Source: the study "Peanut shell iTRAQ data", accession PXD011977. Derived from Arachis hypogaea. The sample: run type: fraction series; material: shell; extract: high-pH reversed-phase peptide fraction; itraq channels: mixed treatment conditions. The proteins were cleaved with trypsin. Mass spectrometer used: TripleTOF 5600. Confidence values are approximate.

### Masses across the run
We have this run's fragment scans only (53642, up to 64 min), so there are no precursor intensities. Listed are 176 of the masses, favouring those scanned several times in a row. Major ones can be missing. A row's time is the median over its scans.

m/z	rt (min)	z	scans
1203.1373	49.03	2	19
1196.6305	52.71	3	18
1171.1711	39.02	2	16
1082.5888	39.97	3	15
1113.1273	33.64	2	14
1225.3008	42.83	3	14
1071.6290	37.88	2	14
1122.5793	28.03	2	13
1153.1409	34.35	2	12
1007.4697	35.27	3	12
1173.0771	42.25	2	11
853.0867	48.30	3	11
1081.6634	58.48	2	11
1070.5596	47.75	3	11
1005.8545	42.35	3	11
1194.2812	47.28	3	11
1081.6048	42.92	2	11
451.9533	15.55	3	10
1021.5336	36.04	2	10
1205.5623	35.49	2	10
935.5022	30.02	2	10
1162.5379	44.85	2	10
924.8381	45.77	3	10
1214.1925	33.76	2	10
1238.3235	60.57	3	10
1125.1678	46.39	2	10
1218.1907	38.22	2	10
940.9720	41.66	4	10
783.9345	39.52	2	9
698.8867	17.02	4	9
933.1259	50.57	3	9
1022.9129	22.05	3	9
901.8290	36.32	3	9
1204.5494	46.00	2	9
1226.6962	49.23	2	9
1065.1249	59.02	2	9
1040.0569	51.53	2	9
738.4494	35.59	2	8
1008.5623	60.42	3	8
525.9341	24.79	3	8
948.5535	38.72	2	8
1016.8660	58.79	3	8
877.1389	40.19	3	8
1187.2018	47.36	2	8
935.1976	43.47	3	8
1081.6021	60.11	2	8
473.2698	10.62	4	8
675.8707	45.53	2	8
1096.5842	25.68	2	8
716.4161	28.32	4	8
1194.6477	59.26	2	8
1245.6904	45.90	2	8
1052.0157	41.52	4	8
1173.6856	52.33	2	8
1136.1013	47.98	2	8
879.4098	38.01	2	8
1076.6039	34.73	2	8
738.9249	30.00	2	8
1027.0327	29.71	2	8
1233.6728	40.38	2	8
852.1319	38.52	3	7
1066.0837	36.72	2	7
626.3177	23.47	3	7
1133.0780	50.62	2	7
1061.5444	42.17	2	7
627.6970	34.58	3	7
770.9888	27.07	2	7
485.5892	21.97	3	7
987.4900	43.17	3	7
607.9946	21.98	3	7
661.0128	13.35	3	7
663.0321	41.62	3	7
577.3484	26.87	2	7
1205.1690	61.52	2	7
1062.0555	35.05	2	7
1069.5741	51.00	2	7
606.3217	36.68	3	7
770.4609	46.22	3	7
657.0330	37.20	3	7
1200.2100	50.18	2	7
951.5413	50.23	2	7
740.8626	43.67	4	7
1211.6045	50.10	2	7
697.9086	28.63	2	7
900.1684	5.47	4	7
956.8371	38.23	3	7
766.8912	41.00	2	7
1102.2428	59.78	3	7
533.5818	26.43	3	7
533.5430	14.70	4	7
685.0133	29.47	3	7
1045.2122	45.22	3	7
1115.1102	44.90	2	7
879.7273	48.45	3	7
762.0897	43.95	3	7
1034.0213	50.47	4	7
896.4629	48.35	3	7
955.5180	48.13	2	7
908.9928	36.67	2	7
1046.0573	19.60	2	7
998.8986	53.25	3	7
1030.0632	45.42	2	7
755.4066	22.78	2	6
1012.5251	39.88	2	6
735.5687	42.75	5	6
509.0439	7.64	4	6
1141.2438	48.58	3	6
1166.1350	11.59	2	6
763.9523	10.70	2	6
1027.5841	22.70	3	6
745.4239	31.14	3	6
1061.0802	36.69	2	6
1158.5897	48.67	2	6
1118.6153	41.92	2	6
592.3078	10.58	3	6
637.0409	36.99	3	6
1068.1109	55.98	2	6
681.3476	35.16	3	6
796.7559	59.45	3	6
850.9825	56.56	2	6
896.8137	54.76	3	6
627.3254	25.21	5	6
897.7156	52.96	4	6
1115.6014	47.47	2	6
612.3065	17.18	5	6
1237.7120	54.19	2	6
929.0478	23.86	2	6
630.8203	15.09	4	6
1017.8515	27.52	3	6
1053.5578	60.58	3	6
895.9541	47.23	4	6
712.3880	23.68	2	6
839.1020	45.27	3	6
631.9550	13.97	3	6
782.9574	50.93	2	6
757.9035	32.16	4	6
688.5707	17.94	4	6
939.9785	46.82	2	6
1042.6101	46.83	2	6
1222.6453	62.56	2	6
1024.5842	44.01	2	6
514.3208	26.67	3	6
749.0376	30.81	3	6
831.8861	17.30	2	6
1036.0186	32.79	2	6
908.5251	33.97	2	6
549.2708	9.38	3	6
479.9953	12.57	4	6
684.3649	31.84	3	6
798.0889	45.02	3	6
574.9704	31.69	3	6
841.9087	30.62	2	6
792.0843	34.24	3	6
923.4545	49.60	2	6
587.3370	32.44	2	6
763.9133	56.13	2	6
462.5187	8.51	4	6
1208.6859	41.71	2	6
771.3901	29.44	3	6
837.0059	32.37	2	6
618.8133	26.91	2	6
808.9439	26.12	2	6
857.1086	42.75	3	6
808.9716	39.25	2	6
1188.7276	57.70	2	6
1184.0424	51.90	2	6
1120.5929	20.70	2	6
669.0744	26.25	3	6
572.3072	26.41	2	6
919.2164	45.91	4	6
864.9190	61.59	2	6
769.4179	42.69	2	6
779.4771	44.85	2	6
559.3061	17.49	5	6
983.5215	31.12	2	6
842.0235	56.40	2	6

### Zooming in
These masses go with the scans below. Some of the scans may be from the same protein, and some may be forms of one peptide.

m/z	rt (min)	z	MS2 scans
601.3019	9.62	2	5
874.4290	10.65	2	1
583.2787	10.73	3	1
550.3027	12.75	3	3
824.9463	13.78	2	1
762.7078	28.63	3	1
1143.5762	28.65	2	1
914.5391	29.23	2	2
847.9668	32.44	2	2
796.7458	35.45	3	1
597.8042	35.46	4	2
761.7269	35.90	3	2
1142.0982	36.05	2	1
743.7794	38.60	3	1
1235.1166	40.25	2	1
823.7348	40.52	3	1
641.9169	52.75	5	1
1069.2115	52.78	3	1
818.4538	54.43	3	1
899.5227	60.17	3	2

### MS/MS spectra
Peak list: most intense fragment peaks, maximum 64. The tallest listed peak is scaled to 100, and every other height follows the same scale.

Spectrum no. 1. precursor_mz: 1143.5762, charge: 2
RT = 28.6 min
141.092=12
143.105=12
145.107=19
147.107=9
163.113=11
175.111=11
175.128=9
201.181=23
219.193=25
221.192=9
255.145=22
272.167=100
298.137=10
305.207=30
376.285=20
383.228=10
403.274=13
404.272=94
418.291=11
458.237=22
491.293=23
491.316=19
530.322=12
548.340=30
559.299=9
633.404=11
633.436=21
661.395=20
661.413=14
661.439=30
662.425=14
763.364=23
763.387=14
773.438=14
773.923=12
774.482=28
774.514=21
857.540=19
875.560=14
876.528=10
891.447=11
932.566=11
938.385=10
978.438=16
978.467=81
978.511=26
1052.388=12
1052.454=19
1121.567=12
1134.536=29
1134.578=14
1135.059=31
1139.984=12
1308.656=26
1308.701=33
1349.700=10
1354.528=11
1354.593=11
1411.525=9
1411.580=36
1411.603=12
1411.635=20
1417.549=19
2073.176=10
Fragment ions:
255.145  y2-NH3
272.167  y2
376.285  a1
458.237  y4
491.316  b2
530.322  b3-H2O
548.340  b3
661.413  b4
763.364  y7
774.514  b5
857.540  b6-H2O
875.560  b6
891.447  y8
932.566  b7
978.467  y9
1134.578  precursor-H2O^2+
1135.059  precursor-NH3^2+
1308.656  b10
1354.593  y12
1411.580  y13
Peptide: (+304.21)-VSGLLTGC(+57.02)TDSQGFTGEPR
Reliability: firm
Source protein: Peptidase A1 domain-containing protein (Ahy_A04g021276, A0A445DK78)

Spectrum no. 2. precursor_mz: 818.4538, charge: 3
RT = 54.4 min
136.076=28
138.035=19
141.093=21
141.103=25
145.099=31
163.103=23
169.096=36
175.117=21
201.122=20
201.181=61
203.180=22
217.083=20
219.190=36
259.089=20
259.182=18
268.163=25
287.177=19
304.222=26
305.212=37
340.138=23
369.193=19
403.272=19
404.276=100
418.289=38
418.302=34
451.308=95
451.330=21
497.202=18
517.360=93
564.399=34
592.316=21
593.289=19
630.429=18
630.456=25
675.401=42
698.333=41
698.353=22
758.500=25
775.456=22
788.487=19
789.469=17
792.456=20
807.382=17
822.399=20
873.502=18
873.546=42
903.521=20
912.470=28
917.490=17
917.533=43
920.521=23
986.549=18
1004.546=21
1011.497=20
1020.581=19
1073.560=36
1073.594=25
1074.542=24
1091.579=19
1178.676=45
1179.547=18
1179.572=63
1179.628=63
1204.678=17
Fragment ions:
305.212  intact tag
418.302  b1
564.399  y2
675.401  b3
775.456  y4-NH3
788.487  b4
903.521  y5-NH3
917.533  b5
986.549  b6-H2O
1004.546  b6
1073.594  b7-H2O
1074.542  b7-NH3
1091.579  b7
1204.678  b8
Peptide: (+304.21)-IQELESSLDTLQNNLK(+304.21)
Reliability: firm
Source protein: Structural maintenance of chromosomes protein (Ahy_B02g058606, A0A445AEY8)

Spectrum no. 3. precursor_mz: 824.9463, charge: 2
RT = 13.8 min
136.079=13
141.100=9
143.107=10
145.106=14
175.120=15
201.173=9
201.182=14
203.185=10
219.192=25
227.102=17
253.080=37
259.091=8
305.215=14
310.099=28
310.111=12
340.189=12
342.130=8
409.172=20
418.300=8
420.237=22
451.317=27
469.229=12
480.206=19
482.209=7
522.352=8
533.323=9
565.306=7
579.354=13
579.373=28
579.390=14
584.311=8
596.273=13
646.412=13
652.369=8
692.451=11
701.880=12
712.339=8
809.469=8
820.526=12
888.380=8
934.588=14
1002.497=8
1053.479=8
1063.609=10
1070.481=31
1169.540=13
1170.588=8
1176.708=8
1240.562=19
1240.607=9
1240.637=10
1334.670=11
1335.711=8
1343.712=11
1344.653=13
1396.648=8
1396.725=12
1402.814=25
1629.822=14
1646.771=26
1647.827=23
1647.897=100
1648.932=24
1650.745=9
Fragment ions:
136.079  imm Y
305.215  intact tag
420.237  b1
451.317  y1
533.323  b2
646.412  b3
809.469  b4
1002.497  y6
1647.897  precursor
Peptide: (+304.21)-DLIYASDDK(+304.21) as its M+1 isotope
Reliability: tentative
Source protein: Structural maintenance of chromosomes protein (Ahy_B02g058606, A0A445AEY8), if the peptide is right

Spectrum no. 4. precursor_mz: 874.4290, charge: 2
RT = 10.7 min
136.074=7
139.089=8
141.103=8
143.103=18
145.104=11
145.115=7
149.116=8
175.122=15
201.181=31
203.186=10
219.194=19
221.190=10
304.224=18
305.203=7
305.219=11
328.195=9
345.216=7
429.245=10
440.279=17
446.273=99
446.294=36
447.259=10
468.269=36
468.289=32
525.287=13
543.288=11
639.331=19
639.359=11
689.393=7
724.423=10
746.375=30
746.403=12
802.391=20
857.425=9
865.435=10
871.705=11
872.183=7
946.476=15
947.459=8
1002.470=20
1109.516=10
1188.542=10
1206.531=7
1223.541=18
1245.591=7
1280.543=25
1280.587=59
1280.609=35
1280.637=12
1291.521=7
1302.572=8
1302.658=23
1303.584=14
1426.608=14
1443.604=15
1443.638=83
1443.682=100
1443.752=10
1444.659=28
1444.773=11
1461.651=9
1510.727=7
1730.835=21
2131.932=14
Fragment ions:
136.074  imm Y
175.122  y1
328.195  y3-NH3
345.216  y3
429.245  y4-NH3
440.279  a1
446.273  y4
468.269  b1
525.287  b2
543.288  y5-H2O
639.331  b3
746.375  y7
802.391  b4
857.425  y8-H2O
865.435  precursor-H2O^2+
946.476  y9
1002.470  b6
1109.516  y10
1206.531  y11-NH3
1223.541  y11
1280.587  y12
1302.572  b9
1443.638  b11-NH3
Peptide: (+304.21)-YGNYAEGQDTGIR
Reliability: firm
Source protein: starch synthase (Ahy_A10g047675, A0A445B339)

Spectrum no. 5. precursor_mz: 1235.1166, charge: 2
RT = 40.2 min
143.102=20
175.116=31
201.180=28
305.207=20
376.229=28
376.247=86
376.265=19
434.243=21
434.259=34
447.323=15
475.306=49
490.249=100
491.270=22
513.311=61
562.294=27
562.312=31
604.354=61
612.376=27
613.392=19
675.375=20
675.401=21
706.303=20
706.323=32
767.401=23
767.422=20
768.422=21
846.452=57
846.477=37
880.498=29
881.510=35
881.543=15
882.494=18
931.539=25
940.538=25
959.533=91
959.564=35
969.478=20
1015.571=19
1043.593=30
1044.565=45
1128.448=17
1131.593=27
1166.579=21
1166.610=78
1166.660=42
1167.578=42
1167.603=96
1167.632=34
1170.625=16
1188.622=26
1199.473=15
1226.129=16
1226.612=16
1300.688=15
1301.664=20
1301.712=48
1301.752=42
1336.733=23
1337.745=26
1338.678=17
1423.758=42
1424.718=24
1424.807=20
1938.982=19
Fragment ions:
175.116  y1
434.259  b1
490.249  y4
491.270  b2
562.312  b3
675.401  b4
706.323  y6
846.452  b6
959.533  b7
1128.448  y9
1199.473  y10
1226.612  precursor-NH3^2+
Peptide: (+304.21)-EGALGNIPTIAFC(+57.02)DTDSPMR
Reliability: firm
Source protein: Small ribosomal subunit protein uS2 (Ahy_A10g051217, A0A445BC00)
Another precursor seems to contribute: (+304.21)-AVEYLYSGIPEQAEVPAVAR [z=2] - y5 513.311, b4 767.422, y11 1166.610, y14 1423.758

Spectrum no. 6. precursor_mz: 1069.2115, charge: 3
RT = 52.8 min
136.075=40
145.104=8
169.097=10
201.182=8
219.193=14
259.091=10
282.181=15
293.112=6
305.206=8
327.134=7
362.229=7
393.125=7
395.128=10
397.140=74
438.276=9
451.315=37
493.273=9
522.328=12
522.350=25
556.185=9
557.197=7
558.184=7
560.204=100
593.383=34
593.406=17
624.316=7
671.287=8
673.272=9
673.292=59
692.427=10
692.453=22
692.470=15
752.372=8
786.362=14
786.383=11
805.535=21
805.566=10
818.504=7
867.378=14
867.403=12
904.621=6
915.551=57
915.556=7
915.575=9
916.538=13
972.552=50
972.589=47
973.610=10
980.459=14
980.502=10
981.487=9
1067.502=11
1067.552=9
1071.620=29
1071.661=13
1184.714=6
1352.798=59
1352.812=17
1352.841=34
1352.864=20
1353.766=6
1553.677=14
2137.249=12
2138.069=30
Fragment ions:
136.075  imm Y
362.229  b1
451.315  y1
493.273  b2
522.350  y2
593.383  y3
624.316  b3
692.453  y4
752.372  b4
805.535  y5
867.403  b5
904.621  y6
980.502  b6
1067.502  b7
1553.677  b11
Peptide: (+304.21)-GMMQDLSWDNAAQQYEEVLVAAK(+304.21)
Reliability: firm
Source protein: starch synthase (Ahy_A10g047675, A0A445B339)

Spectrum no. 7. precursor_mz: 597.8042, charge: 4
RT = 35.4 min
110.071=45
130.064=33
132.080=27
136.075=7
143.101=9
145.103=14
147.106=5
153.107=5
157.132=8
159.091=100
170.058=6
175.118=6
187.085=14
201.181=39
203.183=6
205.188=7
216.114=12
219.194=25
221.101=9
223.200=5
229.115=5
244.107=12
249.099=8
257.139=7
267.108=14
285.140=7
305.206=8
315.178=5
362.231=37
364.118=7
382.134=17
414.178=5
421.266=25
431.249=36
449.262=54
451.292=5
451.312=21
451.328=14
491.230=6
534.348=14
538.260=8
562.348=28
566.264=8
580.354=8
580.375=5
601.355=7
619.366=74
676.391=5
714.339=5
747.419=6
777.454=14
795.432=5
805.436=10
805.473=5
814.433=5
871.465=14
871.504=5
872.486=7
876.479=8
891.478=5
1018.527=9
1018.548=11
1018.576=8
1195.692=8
Fragment ions:
110.071  imm H
159.091  imm W
229.115  internal-ID
244.107  internal-GW
267.108  internal-EH
362.231  b1
364.118  internal-DEH-H2O
382.134  internal-DEH
421.266  a2
431.249  b2-H2O
449.262  b2
451.312  y1
534.348  a3
562.348  b3
580.354  y2
601.355  b4-H2O
619.366  b4
777.454  a5
805.436  b5
871.465  y5
876.479  b6
1018.548  y6
Peptide: (+304.21)-GSLGWAIDEHFGSFEK(+304.21)
Reliability: firm
Source protein: Superoxide dismutase (Ahy_B10g104164, A0A444X4W6)

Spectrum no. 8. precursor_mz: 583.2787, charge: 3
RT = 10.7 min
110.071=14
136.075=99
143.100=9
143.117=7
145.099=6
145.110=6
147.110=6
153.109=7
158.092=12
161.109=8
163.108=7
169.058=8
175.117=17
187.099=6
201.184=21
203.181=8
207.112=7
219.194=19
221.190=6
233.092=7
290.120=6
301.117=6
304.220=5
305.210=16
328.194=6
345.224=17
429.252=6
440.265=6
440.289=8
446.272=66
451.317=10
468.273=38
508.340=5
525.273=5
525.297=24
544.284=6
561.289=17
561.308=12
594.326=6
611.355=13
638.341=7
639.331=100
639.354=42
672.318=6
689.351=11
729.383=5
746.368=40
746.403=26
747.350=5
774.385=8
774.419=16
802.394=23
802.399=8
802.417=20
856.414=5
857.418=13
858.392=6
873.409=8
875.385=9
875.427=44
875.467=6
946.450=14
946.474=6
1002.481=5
Same neutral mass as scan 4, at another charge and at about the same time. Recurring here: that scan's b2, b3, b4, b6, y1, y3, y4 and y7.
Fragment ions:
136.075  imm Y
158.092  y1-NH3
175.117  y1
305.210  intact tag
328.194  y3-NH3
345.224  y3
429.252  y4-NH3
440.289  a1
446.272  y4
468.273  b1
525.297  b2
561.308  y5
611.355  a3
639.331  b3
672.318  y6-NH3
689.351  y6
746.368  y7
802.399  b4
856.414  b5-NH3
857.418  y8-H2O
858.392  y8-NH3
875.427  y8
946.450  y9
1002.481  b6
Peptide: (+304.21)-YGNYAEGQDTGIR
Reliability: firm
Source protein: starch synthase (Ahy_A10g047675, A0A445B339)

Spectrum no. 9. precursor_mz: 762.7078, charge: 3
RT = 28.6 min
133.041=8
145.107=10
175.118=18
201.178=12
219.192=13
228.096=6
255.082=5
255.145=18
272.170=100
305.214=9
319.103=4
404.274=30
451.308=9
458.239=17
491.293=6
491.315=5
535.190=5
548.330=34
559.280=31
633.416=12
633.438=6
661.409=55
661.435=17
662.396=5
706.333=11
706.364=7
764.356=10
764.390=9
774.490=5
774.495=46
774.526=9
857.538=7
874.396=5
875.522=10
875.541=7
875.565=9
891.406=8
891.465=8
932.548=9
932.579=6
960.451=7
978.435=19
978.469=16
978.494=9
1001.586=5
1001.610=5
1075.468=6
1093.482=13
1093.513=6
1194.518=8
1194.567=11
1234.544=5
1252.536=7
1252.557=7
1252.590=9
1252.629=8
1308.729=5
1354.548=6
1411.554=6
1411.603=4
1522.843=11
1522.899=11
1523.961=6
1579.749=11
The same neutral mass as scan 1, in a different charge state and at about the same time. Recurring here: scan 1's b3, b4, b6, b7, y2, y4, y9 and y13.
Fragment ions:
133.041  imm C(cam)
175.118  y1
255.145  y2-NH3
272.170  y2
319.103  internal-TGC(+57.02)
404.274  b1
458.239  y4
491.315  b2
548.330  b3
559.280  y5
633.416  a4
661.409  b4
706.364  y6
774.495  b5
857.538  b6-H2O
874.396  y8-NH3
875.541  b6
932.579  b7
960.451  y9-H2O
978.469  y9
1075.468  y10-H2O
1093.482  y10
1194.518  y11
1354.548  y12
1411.603  y13
Peptide: (+304.21)-VSGLLTGC(+57.02)TDSQGFTGEPR
Reliability: firm
Source protein: Peptidase A1 domain-containing protein (Ahy_A04g021276, A0A445DK78)

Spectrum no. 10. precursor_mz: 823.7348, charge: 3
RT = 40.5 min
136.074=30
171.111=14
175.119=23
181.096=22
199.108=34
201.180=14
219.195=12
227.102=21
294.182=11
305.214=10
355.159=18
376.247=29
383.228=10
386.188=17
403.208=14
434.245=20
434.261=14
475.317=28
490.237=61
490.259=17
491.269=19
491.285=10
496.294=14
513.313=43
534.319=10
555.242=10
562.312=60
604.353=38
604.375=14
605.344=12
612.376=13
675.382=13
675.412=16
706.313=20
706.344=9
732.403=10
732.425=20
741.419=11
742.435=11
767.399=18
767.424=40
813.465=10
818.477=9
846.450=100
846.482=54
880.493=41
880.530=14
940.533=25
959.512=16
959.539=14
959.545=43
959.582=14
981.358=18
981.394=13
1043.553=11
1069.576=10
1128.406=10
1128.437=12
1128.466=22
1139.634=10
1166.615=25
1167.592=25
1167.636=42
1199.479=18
The same neutral mass as scan 5, in a different charge state and at about the same time. The peaks in common include scan 5's b3, b6, b7, y1, y4, y6, y9 and y10.
Fragment ions:
175.119  y1
305.214  intact tag
383.228  internal-PTIA
386.188  y3-NH3
403.208  y3
434.261  b1
490.237  y4
491.269  b2
534.319  a3
562.312  b3
706.313  y6
732.425  b5
846.450  b6
959.545  b7
981.394  y8
1128.437  y9
1139.634  b9-H2O
1199.479  y10
Peptide: (+304.21)-EGALGNIPTIAFC(+57.02)DTDSPMR
Reliability: firm
Source protein: Small ribosomal subunit protein uS2 (Ahy_A10g051217, A0A445BC00)
Another precursor seems to contribute: (+304.21)-AVEYLYSGIPEQAEVPAVAR [z=3] - b2 475.317, y5 513.313, y6 612.376, y7 741.419, b4 767.424, y11 1166.615

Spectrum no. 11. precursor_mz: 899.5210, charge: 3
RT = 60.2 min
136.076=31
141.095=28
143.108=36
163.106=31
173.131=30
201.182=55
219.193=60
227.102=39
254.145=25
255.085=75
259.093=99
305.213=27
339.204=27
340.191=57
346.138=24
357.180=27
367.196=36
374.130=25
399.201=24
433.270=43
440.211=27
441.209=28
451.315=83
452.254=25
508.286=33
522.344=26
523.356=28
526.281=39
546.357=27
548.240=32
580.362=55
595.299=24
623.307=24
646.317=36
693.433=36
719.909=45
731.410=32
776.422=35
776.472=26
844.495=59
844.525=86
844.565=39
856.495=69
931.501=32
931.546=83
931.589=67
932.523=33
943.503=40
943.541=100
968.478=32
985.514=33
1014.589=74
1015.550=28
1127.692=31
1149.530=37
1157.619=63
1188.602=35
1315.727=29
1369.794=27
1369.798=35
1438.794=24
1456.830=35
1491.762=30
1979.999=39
Fragment ions:
136.076  imm Y
305.213  intact tag
433.270  b1
451.315  y1
546.357  b2
580.362  y2
693.433  y3
844.525  b5
856.495  y4
931.546  b6
943.541  y5
1014.589  y6
1369.798  b10
1438.794  b11-H2O
1456.830  b11
Peptide: (+304.21)-QLNAISPELVSLLASYLEK(+304.21)
Reliability: firm
Source protein: 3-hydroxyisobutyryl-CoA hydrolase (Ahy_A10g050669, A0A445BA00)

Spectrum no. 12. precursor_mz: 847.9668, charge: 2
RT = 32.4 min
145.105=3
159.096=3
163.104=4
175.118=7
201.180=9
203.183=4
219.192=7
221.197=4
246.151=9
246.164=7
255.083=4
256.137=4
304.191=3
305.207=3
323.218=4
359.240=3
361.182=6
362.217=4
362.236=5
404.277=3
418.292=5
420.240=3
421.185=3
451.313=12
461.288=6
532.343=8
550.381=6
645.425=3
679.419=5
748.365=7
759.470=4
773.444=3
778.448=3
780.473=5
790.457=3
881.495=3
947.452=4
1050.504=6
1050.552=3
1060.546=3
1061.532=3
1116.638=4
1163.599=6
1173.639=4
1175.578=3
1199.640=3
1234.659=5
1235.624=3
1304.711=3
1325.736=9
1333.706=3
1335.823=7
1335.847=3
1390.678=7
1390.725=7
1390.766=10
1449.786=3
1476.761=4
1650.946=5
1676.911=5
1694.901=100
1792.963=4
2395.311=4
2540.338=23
Fragment ions:
175.118  y1
361.182  y3
362.236  b1
532.343  b3
645.425  b4
759.470  b5
1050.504  y9
1163.599  y10
1234.659  y11
1333.706  y12
1449.786  b11
Peptide: (+304.21)-GVAINFVTLDDAR
Reliability: good
Source protein: RNA helicase (Ahy_A08g038989, A0A445BUY6)

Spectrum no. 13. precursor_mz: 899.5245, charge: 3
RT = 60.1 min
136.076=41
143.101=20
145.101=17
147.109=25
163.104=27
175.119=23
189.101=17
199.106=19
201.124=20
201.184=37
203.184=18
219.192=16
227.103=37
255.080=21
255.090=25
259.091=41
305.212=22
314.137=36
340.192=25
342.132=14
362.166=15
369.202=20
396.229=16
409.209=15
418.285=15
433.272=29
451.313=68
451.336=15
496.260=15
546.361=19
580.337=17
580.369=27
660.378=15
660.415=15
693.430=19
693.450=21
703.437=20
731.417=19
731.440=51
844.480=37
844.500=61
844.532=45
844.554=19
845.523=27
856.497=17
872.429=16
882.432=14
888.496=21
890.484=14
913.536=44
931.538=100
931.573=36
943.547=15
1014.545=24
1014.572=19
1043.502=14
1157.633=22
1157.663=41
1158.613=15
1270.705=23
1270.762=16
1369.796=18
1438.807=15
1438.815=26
Same precursor as scan 11 and at about the same time. Shared peaks include scan 11's b6, b10, y1, y2, y3, y4, y5 and y6.
Fragment ions:
136.076  imm Y
305.212  intact tag
314.137  internal-SPE
433.272  b1
451.313  y1
546.361  b2
580.369  y2
693.450  y3
703.437  a4
731.440  b4
844.532  b5
856.497  y4
913.536  b6-H2O
931.538  b6
943.547  y5
1014.572  y6
1157.633  b8
1369.796  b10
1438.815  b11-H2O
Peptide: (+304.21)-QLNAISPELVSLLASYLEK(+304.21)
Reliability: firm
Source protein: 3-hydroxyisobutyryl-CoA hydrolase (Ahy_A10g050669, A0A445BA00)

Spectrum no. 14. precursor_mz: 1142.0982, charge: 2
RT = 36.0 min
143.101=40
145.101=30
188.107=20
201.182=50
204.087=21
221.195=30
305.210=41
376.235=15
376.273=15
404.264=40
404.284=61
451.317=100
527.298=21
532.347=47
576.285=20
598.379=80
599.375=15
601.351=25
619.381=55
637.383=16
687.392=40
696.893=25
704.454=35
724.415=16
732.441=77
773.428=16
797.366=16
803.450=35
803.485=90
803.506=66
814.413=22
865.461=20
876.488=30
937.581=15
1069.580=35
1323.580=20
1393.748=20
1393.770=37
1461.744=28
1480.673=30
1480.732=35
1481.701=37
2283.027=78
Fragment ions:
404.284  b1
451.317  y1
532.347  b2
598.379  y2
601.351  b3-H2O
619.381  b3
803.485  b5
876.488  y4
1480.732  y9
Peptide: (+304.21)-VQSIAPFEAC(+57.02)YDFK(+304.21)
Reliability: firm
Source protein: Peptidase A1 domain-containing protein (Ahy_A04g021276, A0A445DK78)

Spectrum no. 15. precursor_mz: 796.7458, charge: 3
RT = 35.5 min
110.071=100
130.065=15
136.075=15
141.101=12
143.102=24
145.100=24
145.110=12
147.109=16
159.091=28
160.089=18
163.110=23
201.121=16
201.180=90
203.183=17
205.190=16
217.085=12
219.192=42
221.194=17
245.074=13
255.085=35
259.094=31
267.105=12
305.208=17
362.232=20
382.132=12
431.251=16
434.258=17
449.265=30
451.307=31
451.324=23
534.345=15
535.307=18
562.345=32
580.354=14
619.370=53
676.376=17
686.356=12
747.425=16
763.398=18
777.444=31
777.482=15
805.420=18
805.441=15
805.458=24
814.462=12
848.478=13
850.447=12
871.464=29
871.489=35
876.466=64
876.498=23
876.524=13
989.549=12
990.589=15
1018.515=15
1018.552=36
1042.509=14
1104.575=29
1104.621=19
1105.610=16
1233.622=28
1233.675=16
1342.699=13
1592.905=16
Same neutral mass as scan 7, in a different charge state and at about the same time. Recurring here: scan 7's b1, b2, b3, b4, b6, y2 and y6.
Fragment ions:
110.071  imm H
159.091  imm W
362.232  b1
431.251  b2-H2O
449.265  b2
451.324  y1
534.345  a3
562.345  b3
580.354  y2
619.370  b4
805.458  b5
814.462  y4
871.489  y5
876.498  b6
1018.552  y6
1104.621  b8
1233.622  b9
Peptide: (+304.21)-GSLGWAIDEHFGSFEK(+304.21)
Reliability: firm
Source protein: Superoxide dismutase (Ahy_B10g104164, A0A444X4W6)

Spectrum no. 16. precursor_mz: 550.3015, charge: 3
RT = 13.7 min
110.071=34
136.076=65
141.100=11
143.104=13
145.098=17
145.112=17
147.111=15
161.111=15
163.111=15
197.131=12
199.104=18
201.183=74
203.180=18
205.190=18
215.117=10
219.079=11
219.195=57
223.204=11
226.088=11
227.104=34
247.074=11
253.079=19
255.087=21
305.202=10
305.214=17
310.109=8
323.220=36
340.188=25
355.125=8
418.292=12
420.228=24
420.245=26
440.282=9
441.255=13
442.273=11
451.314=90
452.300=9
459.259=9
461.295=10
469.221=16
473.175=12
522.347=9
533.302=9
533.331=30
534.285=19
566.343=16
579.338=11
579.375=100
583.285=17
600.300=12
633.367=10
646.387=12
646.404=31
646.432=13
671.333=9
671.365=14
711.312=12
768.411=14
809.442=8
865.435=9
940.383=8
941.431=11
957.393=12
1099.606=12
Fragment ions:
136.076  imm Y
305.214  intact tag
420.228  y5^2+
420.245  b1
451.314  y1
533.331  b2
566.343  y2
646.404  b3
768.411  y4
Peptide: (+304.21)-DLIYASDDK(+304.21) as its M+1 isotope
Reliability: firm
Source protein: Structural maintenance of chromosomes protein (Ahy_B02g058606, A0A445AEY8)

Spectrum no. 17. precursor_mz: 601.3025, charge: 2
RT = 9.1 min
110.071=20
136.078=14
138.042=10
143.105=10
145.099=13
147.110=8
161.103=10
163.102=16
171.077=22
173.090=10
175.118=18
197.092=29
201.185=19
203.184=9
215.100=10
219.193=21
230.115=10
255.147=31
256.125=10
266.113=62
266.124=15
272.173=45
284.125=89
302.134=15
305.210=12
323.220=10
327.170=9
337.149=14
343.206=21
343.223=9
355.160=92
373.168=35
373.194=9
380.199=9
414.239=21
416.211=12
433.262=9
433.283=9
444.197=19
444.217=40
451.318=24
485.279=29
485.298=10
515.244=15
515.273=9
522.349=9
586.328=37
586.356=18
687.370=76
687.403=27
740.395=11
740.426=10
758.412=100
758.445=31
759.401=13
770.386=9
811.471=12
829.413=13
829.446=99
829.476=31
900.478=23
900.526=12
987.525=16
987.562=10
Fragment ions:
173.090  internal-AT
175.118  y1
197.092  b2-H2O
215.100  b2
255.147  y2-NH3
272.173  y2
284.125  b3-H2O
302.134  b3
343.206  y3
355.160  b4-H2O
373.168  b4
414.239  y4
416.211  a5
444.217  b5
485.279  y5
515.244  b6
586.328  y6
687.370  y7
740.395  y8-H2O
758.412  y8
829.446  y9
900.478  y10
987.525  y11
Peptide: (+42.01)-ATSAAATTAAAPR
Reliability: firm
Source protein: Small ribosomal subunit protein uS2 (Ahy_A10g051217, A0A445BC00)

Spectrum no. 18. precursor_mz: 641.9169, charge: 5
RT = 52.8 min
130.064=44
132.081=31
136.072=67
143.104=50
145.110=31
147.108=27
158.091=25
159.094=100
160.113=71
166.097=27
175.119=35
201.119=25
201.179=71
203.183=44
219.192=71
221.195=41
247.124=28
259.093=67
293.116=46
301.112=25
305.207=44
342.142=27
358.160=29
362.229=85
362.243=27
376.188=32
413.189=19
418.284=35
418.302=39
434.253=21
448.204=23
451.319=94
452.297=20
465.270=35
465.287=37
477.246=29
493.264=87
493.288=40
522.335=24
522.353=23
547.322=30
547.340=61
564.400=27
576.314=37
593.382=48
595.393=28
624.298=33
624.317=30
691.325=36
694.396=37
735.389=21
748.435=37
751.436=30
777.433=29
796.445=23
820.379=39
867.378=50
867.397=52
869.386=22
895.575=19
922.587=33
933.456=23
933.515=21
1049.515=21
Same neutral mass as scan 6, in a different charge state and at about the same time. Recurring here: that scan's b1, b3, b5, y1, y2 and y3.
Fragment ions:
159.094  imm W
362.229  b1
451.319  y1
465.287  a2
522.353  y2
593.382  y3
624.317  b3
867.397  b5
1049.515  b7-H2O
Peptide: (+304.21)-GMMQDLSWDNAAQQYEEVLVAAK(+304.21)
Reliability: good
Source protein: starch synthase (Ahy_A10g047675, A0A445B339)

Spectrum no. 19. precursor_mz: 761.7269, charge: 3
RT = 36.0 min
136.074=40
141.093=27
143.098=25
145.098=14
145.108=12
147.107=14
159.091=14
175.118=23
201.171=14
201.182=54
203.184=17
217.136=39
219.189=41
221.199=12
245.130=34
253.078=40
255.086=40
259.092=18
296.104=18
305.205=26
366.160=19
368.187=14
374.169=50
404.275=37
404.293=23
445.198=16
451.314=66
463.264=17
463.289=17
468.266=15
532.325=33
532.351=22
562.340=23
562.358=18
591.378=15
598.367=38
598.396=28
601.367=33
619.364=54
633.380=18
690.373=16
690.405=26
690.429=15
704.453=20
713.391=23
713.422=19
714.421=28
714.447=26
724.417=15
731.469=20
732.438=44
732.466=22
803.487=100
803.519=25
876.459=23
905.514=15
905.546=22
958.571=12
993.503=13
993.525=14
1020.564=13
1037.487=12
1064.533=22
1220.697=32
The same neutral mass as scan 14, in a different charge state and at about the same time. Shared peaks include that scan's b1, b5 and y1.
Fragment ions:
136.074  imm Y
374.169  internal-PFE
404.275  b1
451.314  y1
591.378  a3
598.396  y2
601.367  b3-H2O
619.364  b3
704.453  a4
713.422  y3
714.447  b4-H2O
732.466  b4
803.487  b5
876.459  y4
Peptide: (+304.21)-VQSIAPFEAC(+57.02)YDFK(+304.21)
Reliability: firm
Source protein: Peptidase A1 domain-containing protein (Ahy_A04g021276, A0A445DK78)

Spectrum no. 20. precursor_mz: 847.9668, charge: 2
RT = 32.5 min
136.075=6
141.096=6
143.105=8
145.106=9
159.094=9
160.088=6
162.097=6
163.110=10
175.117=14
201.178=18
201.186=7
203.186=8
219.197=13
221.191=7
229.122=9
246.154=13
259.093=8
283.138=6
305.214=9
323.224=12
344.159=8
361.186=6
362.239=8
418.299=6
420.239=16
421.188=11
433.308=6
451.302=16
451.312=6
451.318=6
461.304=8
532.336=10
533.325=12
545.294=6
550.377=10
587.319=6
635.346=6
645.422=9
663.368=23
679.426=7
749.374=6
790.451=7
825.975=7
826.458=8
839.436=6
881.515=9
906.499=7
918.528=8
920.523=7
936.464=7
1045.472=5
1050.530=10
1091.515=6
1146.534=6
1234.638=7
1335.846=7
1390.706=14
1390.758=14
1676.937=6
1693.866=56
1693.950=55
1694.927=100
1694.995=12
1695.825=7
Same precursor as scan 12 and at about the same time. Shared peaks include that scan's b1, b3, b4, y1, y3 and y11.
Fragment ions:
175.117  y1
246.154  y2
305.214  intact tag
344.159  y3-NH3
361.186  y3
362.239  b1
433.308  a2
461.304  b2
532.336  b3
645.422  b4
936.464  y8
1050.530  y9
1234.638  y11
1694.927  precursor
Peptide: (+304.21)-GVAINFVTLDDAR
Reliability: good
Source protein: RNA helicase (Ahy_A08g038989, A0A445BUY6)

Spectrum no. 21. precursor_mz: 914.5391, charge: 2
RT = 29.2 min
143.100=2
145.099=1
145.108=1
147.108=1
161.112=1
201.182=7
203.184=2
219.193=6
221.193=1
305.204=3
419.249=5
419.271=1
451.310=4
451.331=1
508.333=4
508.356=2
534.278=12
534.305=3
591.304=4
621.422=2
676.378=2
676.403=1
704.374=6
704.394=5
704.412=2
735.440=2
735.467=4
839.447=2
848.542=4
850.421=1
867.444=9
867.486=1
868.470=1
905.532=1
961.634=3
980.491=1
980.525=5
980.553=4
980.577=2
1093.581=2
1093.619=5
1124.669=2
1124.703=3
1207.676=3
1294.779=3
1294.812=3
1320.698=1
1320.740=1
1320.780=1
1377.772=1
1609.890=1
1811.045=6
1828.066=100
Fragment ions:
419.249  b1
451.310  y1
508.333  y2
534.278  b2
591.304  b3
621.422  y3
704.394  b4
735.467  y4
848.542  y5
850.421  b5-NH3
867.444  b5
905.532  precursor-H2O^2+
961.634  y6
980.525  b6
1093.619  b7
1124.703  y7
1207.676  b8
1294.812  y9
1320.740  b9
1377.772  b10
1828.066  precursor
Peptide: (+304.21)-NDGIYIINLGK(+304.21)
Reliability: firm
Source protein: Small ribosomal subunit protein uS2 (Ahy_A10g051217, A0A445BC00)

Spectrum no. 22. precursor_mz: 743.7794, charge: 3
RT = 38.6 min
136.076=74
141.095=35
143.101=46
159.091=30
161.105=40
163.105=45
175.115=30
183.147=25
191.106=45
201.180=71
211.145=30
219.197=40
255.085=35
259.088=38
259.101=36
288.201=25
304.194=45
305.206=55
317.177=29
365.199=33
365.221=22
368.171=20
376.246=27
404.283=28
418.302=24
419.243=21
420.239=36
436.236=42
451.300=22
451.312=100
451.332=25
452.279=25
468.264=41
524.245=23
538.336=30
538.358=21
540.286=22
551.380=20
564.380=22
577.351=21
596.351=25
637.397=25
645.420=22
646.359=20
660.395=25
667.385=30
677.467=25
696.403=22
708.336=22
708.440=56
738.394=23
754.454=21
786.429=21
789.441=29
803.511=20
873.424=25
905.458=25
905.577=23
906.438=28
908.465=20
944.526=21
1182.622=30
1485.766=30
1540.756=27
Fragment ions: none
Peptide: unassigned

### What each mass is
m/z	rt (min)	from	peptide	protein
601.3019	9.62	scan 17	(+42.01)-ATSAAATTAAAPR	Small ribosomal subunit protein uS2 (A0A445BC00)
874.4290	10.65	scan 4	(+304.21)-YGNYAEGQDTGIR	starch synthase (A0A445B339)
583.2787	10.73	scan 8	(+304.21)-YGNYAEGQDTGIR	starch synthase (A0A445B339)
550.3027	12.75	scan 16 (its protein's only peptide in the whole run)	(+304.21)-DLIYASDDK(+304.21) as its M+1 isotope	Structural maintenance of chromosomes protein (A0A445AEY8) (rests on one peptide)
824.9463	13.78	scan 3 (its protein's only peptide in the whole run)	(+304.21)-DLIYASDDK(+304.21) as its M+1 isotope (uncertain)	Structural maintenance of chromosomes protein (A0A445AEY8), if the peptide is right (rests on one peptide)
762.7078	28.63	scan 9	(+304.21)-VSGLLTGC(+57.02)TDSQGFTGEPR	Peptidase A1 domain-containing protein (A0A445DK78)
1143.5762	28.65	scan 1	(+304.21)-VSGLLTGC(+57.02)TDSQGFTGEPR	Peptidase A1 domain-containing protein (A0A445DK78)
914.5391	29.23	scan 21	(+304.21)-NDGIYIINLGK(+304.21)	Small ribosomal subunit protein uS2 (A0A445BC00)
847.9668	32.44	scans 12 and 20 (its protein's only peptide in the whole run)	(+304.21)-GVAINFVTLDDAR	RNA helicase (A0A445BUY6) (rests on one peptide)
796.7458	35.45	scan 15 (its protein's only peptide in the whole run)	(+304.21)-GSLGWAIDEHFGSFEK(+304.21)	Superoxide dismutase (A0A444X4W6) (rests on one peptide)
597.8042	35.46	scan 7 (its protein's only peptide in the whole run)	(+304.21)-GSLGWAIDEHFGSFEK(+304.21)	Superoxide dismutase (A0A444X4W6) (rests on one peptide)
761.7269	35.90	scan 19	(+304.21)-VQSIAPFEAC(+57.02)YDFK(+304.21)	Peptidase A1 domain-containing protein (A0A445DK78)
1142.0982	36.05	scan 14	(+304.21)-VQSIAPFEAC(+57.02)YDFK(+304.21)	Peptidase A1 domain-containing protein (A0A445DK78)
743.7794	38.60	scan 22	unknown	-
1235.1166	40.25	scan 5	(+304.21)-EGALGNIPTIAFC(+57.02)DTDSPMR	Small ribosomal subunit protein uS2 (A0A445BC00)
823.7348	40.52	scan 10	(+304.21)-EGALGNIPTIAFC(+57.02)DTDSPMR	Small ribosomal subunit protein uS2 (A0A445BC00)
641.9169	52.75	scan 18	(+304.21)-GMMQDLSWDNAAQQYEEVLVAAK(+304.21)	starch synthase (A0A445B339)
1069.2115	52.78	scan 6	(+304.21)-GMMQDLSWDNAAQQYEEVLVAAK(+304.21)	starch synthase (A0A445B339)
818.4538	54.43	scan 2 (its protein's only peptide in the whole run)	(+304.21)-IQELESSLDTLQNNLK(+304.21)	Structural maintenance of chromosomes protein (A0A445AEY8) (rests on one peptide)
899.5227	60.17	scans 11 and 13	(+304.21)-QLNAISPELVSLLASYLEK(+304.21)	3-hydroxyisobutyryl-CoA hydrolase (A0A445BA00)

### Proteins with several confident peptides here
- Scans 1, 9, 14 and 19: 2 peptides of Peptidase A1 domain-containing protein (Ahy_A04g021276, A0A445DK78). These scans cover residues 139-157 and 318-331 of its 425 residues.
- Scans 2 and 16: 2 peptides of Structural maintenance of chromosomes protein (Ahy_B02g058606, A0A445AEY8). These scans cover residues 70-78 and 851-866 of its 1231 residues. Scan 3 may belong here too.
- Scans 4, 6, 8 and 18: 2 peptides of starch synthase (Ahy_A10g047675, A0A445B339). These scans cover residues 311-323 and 734-756 of its 759 residues.
- Scans 5, 10, 17 and 21: 3 peptides of Small ribosomal subunit protein uS2 (Ahy_A10g051217, A0A445BC00). These scans cover residues 2-14, 51-61 and 144-163 of its 308 residues.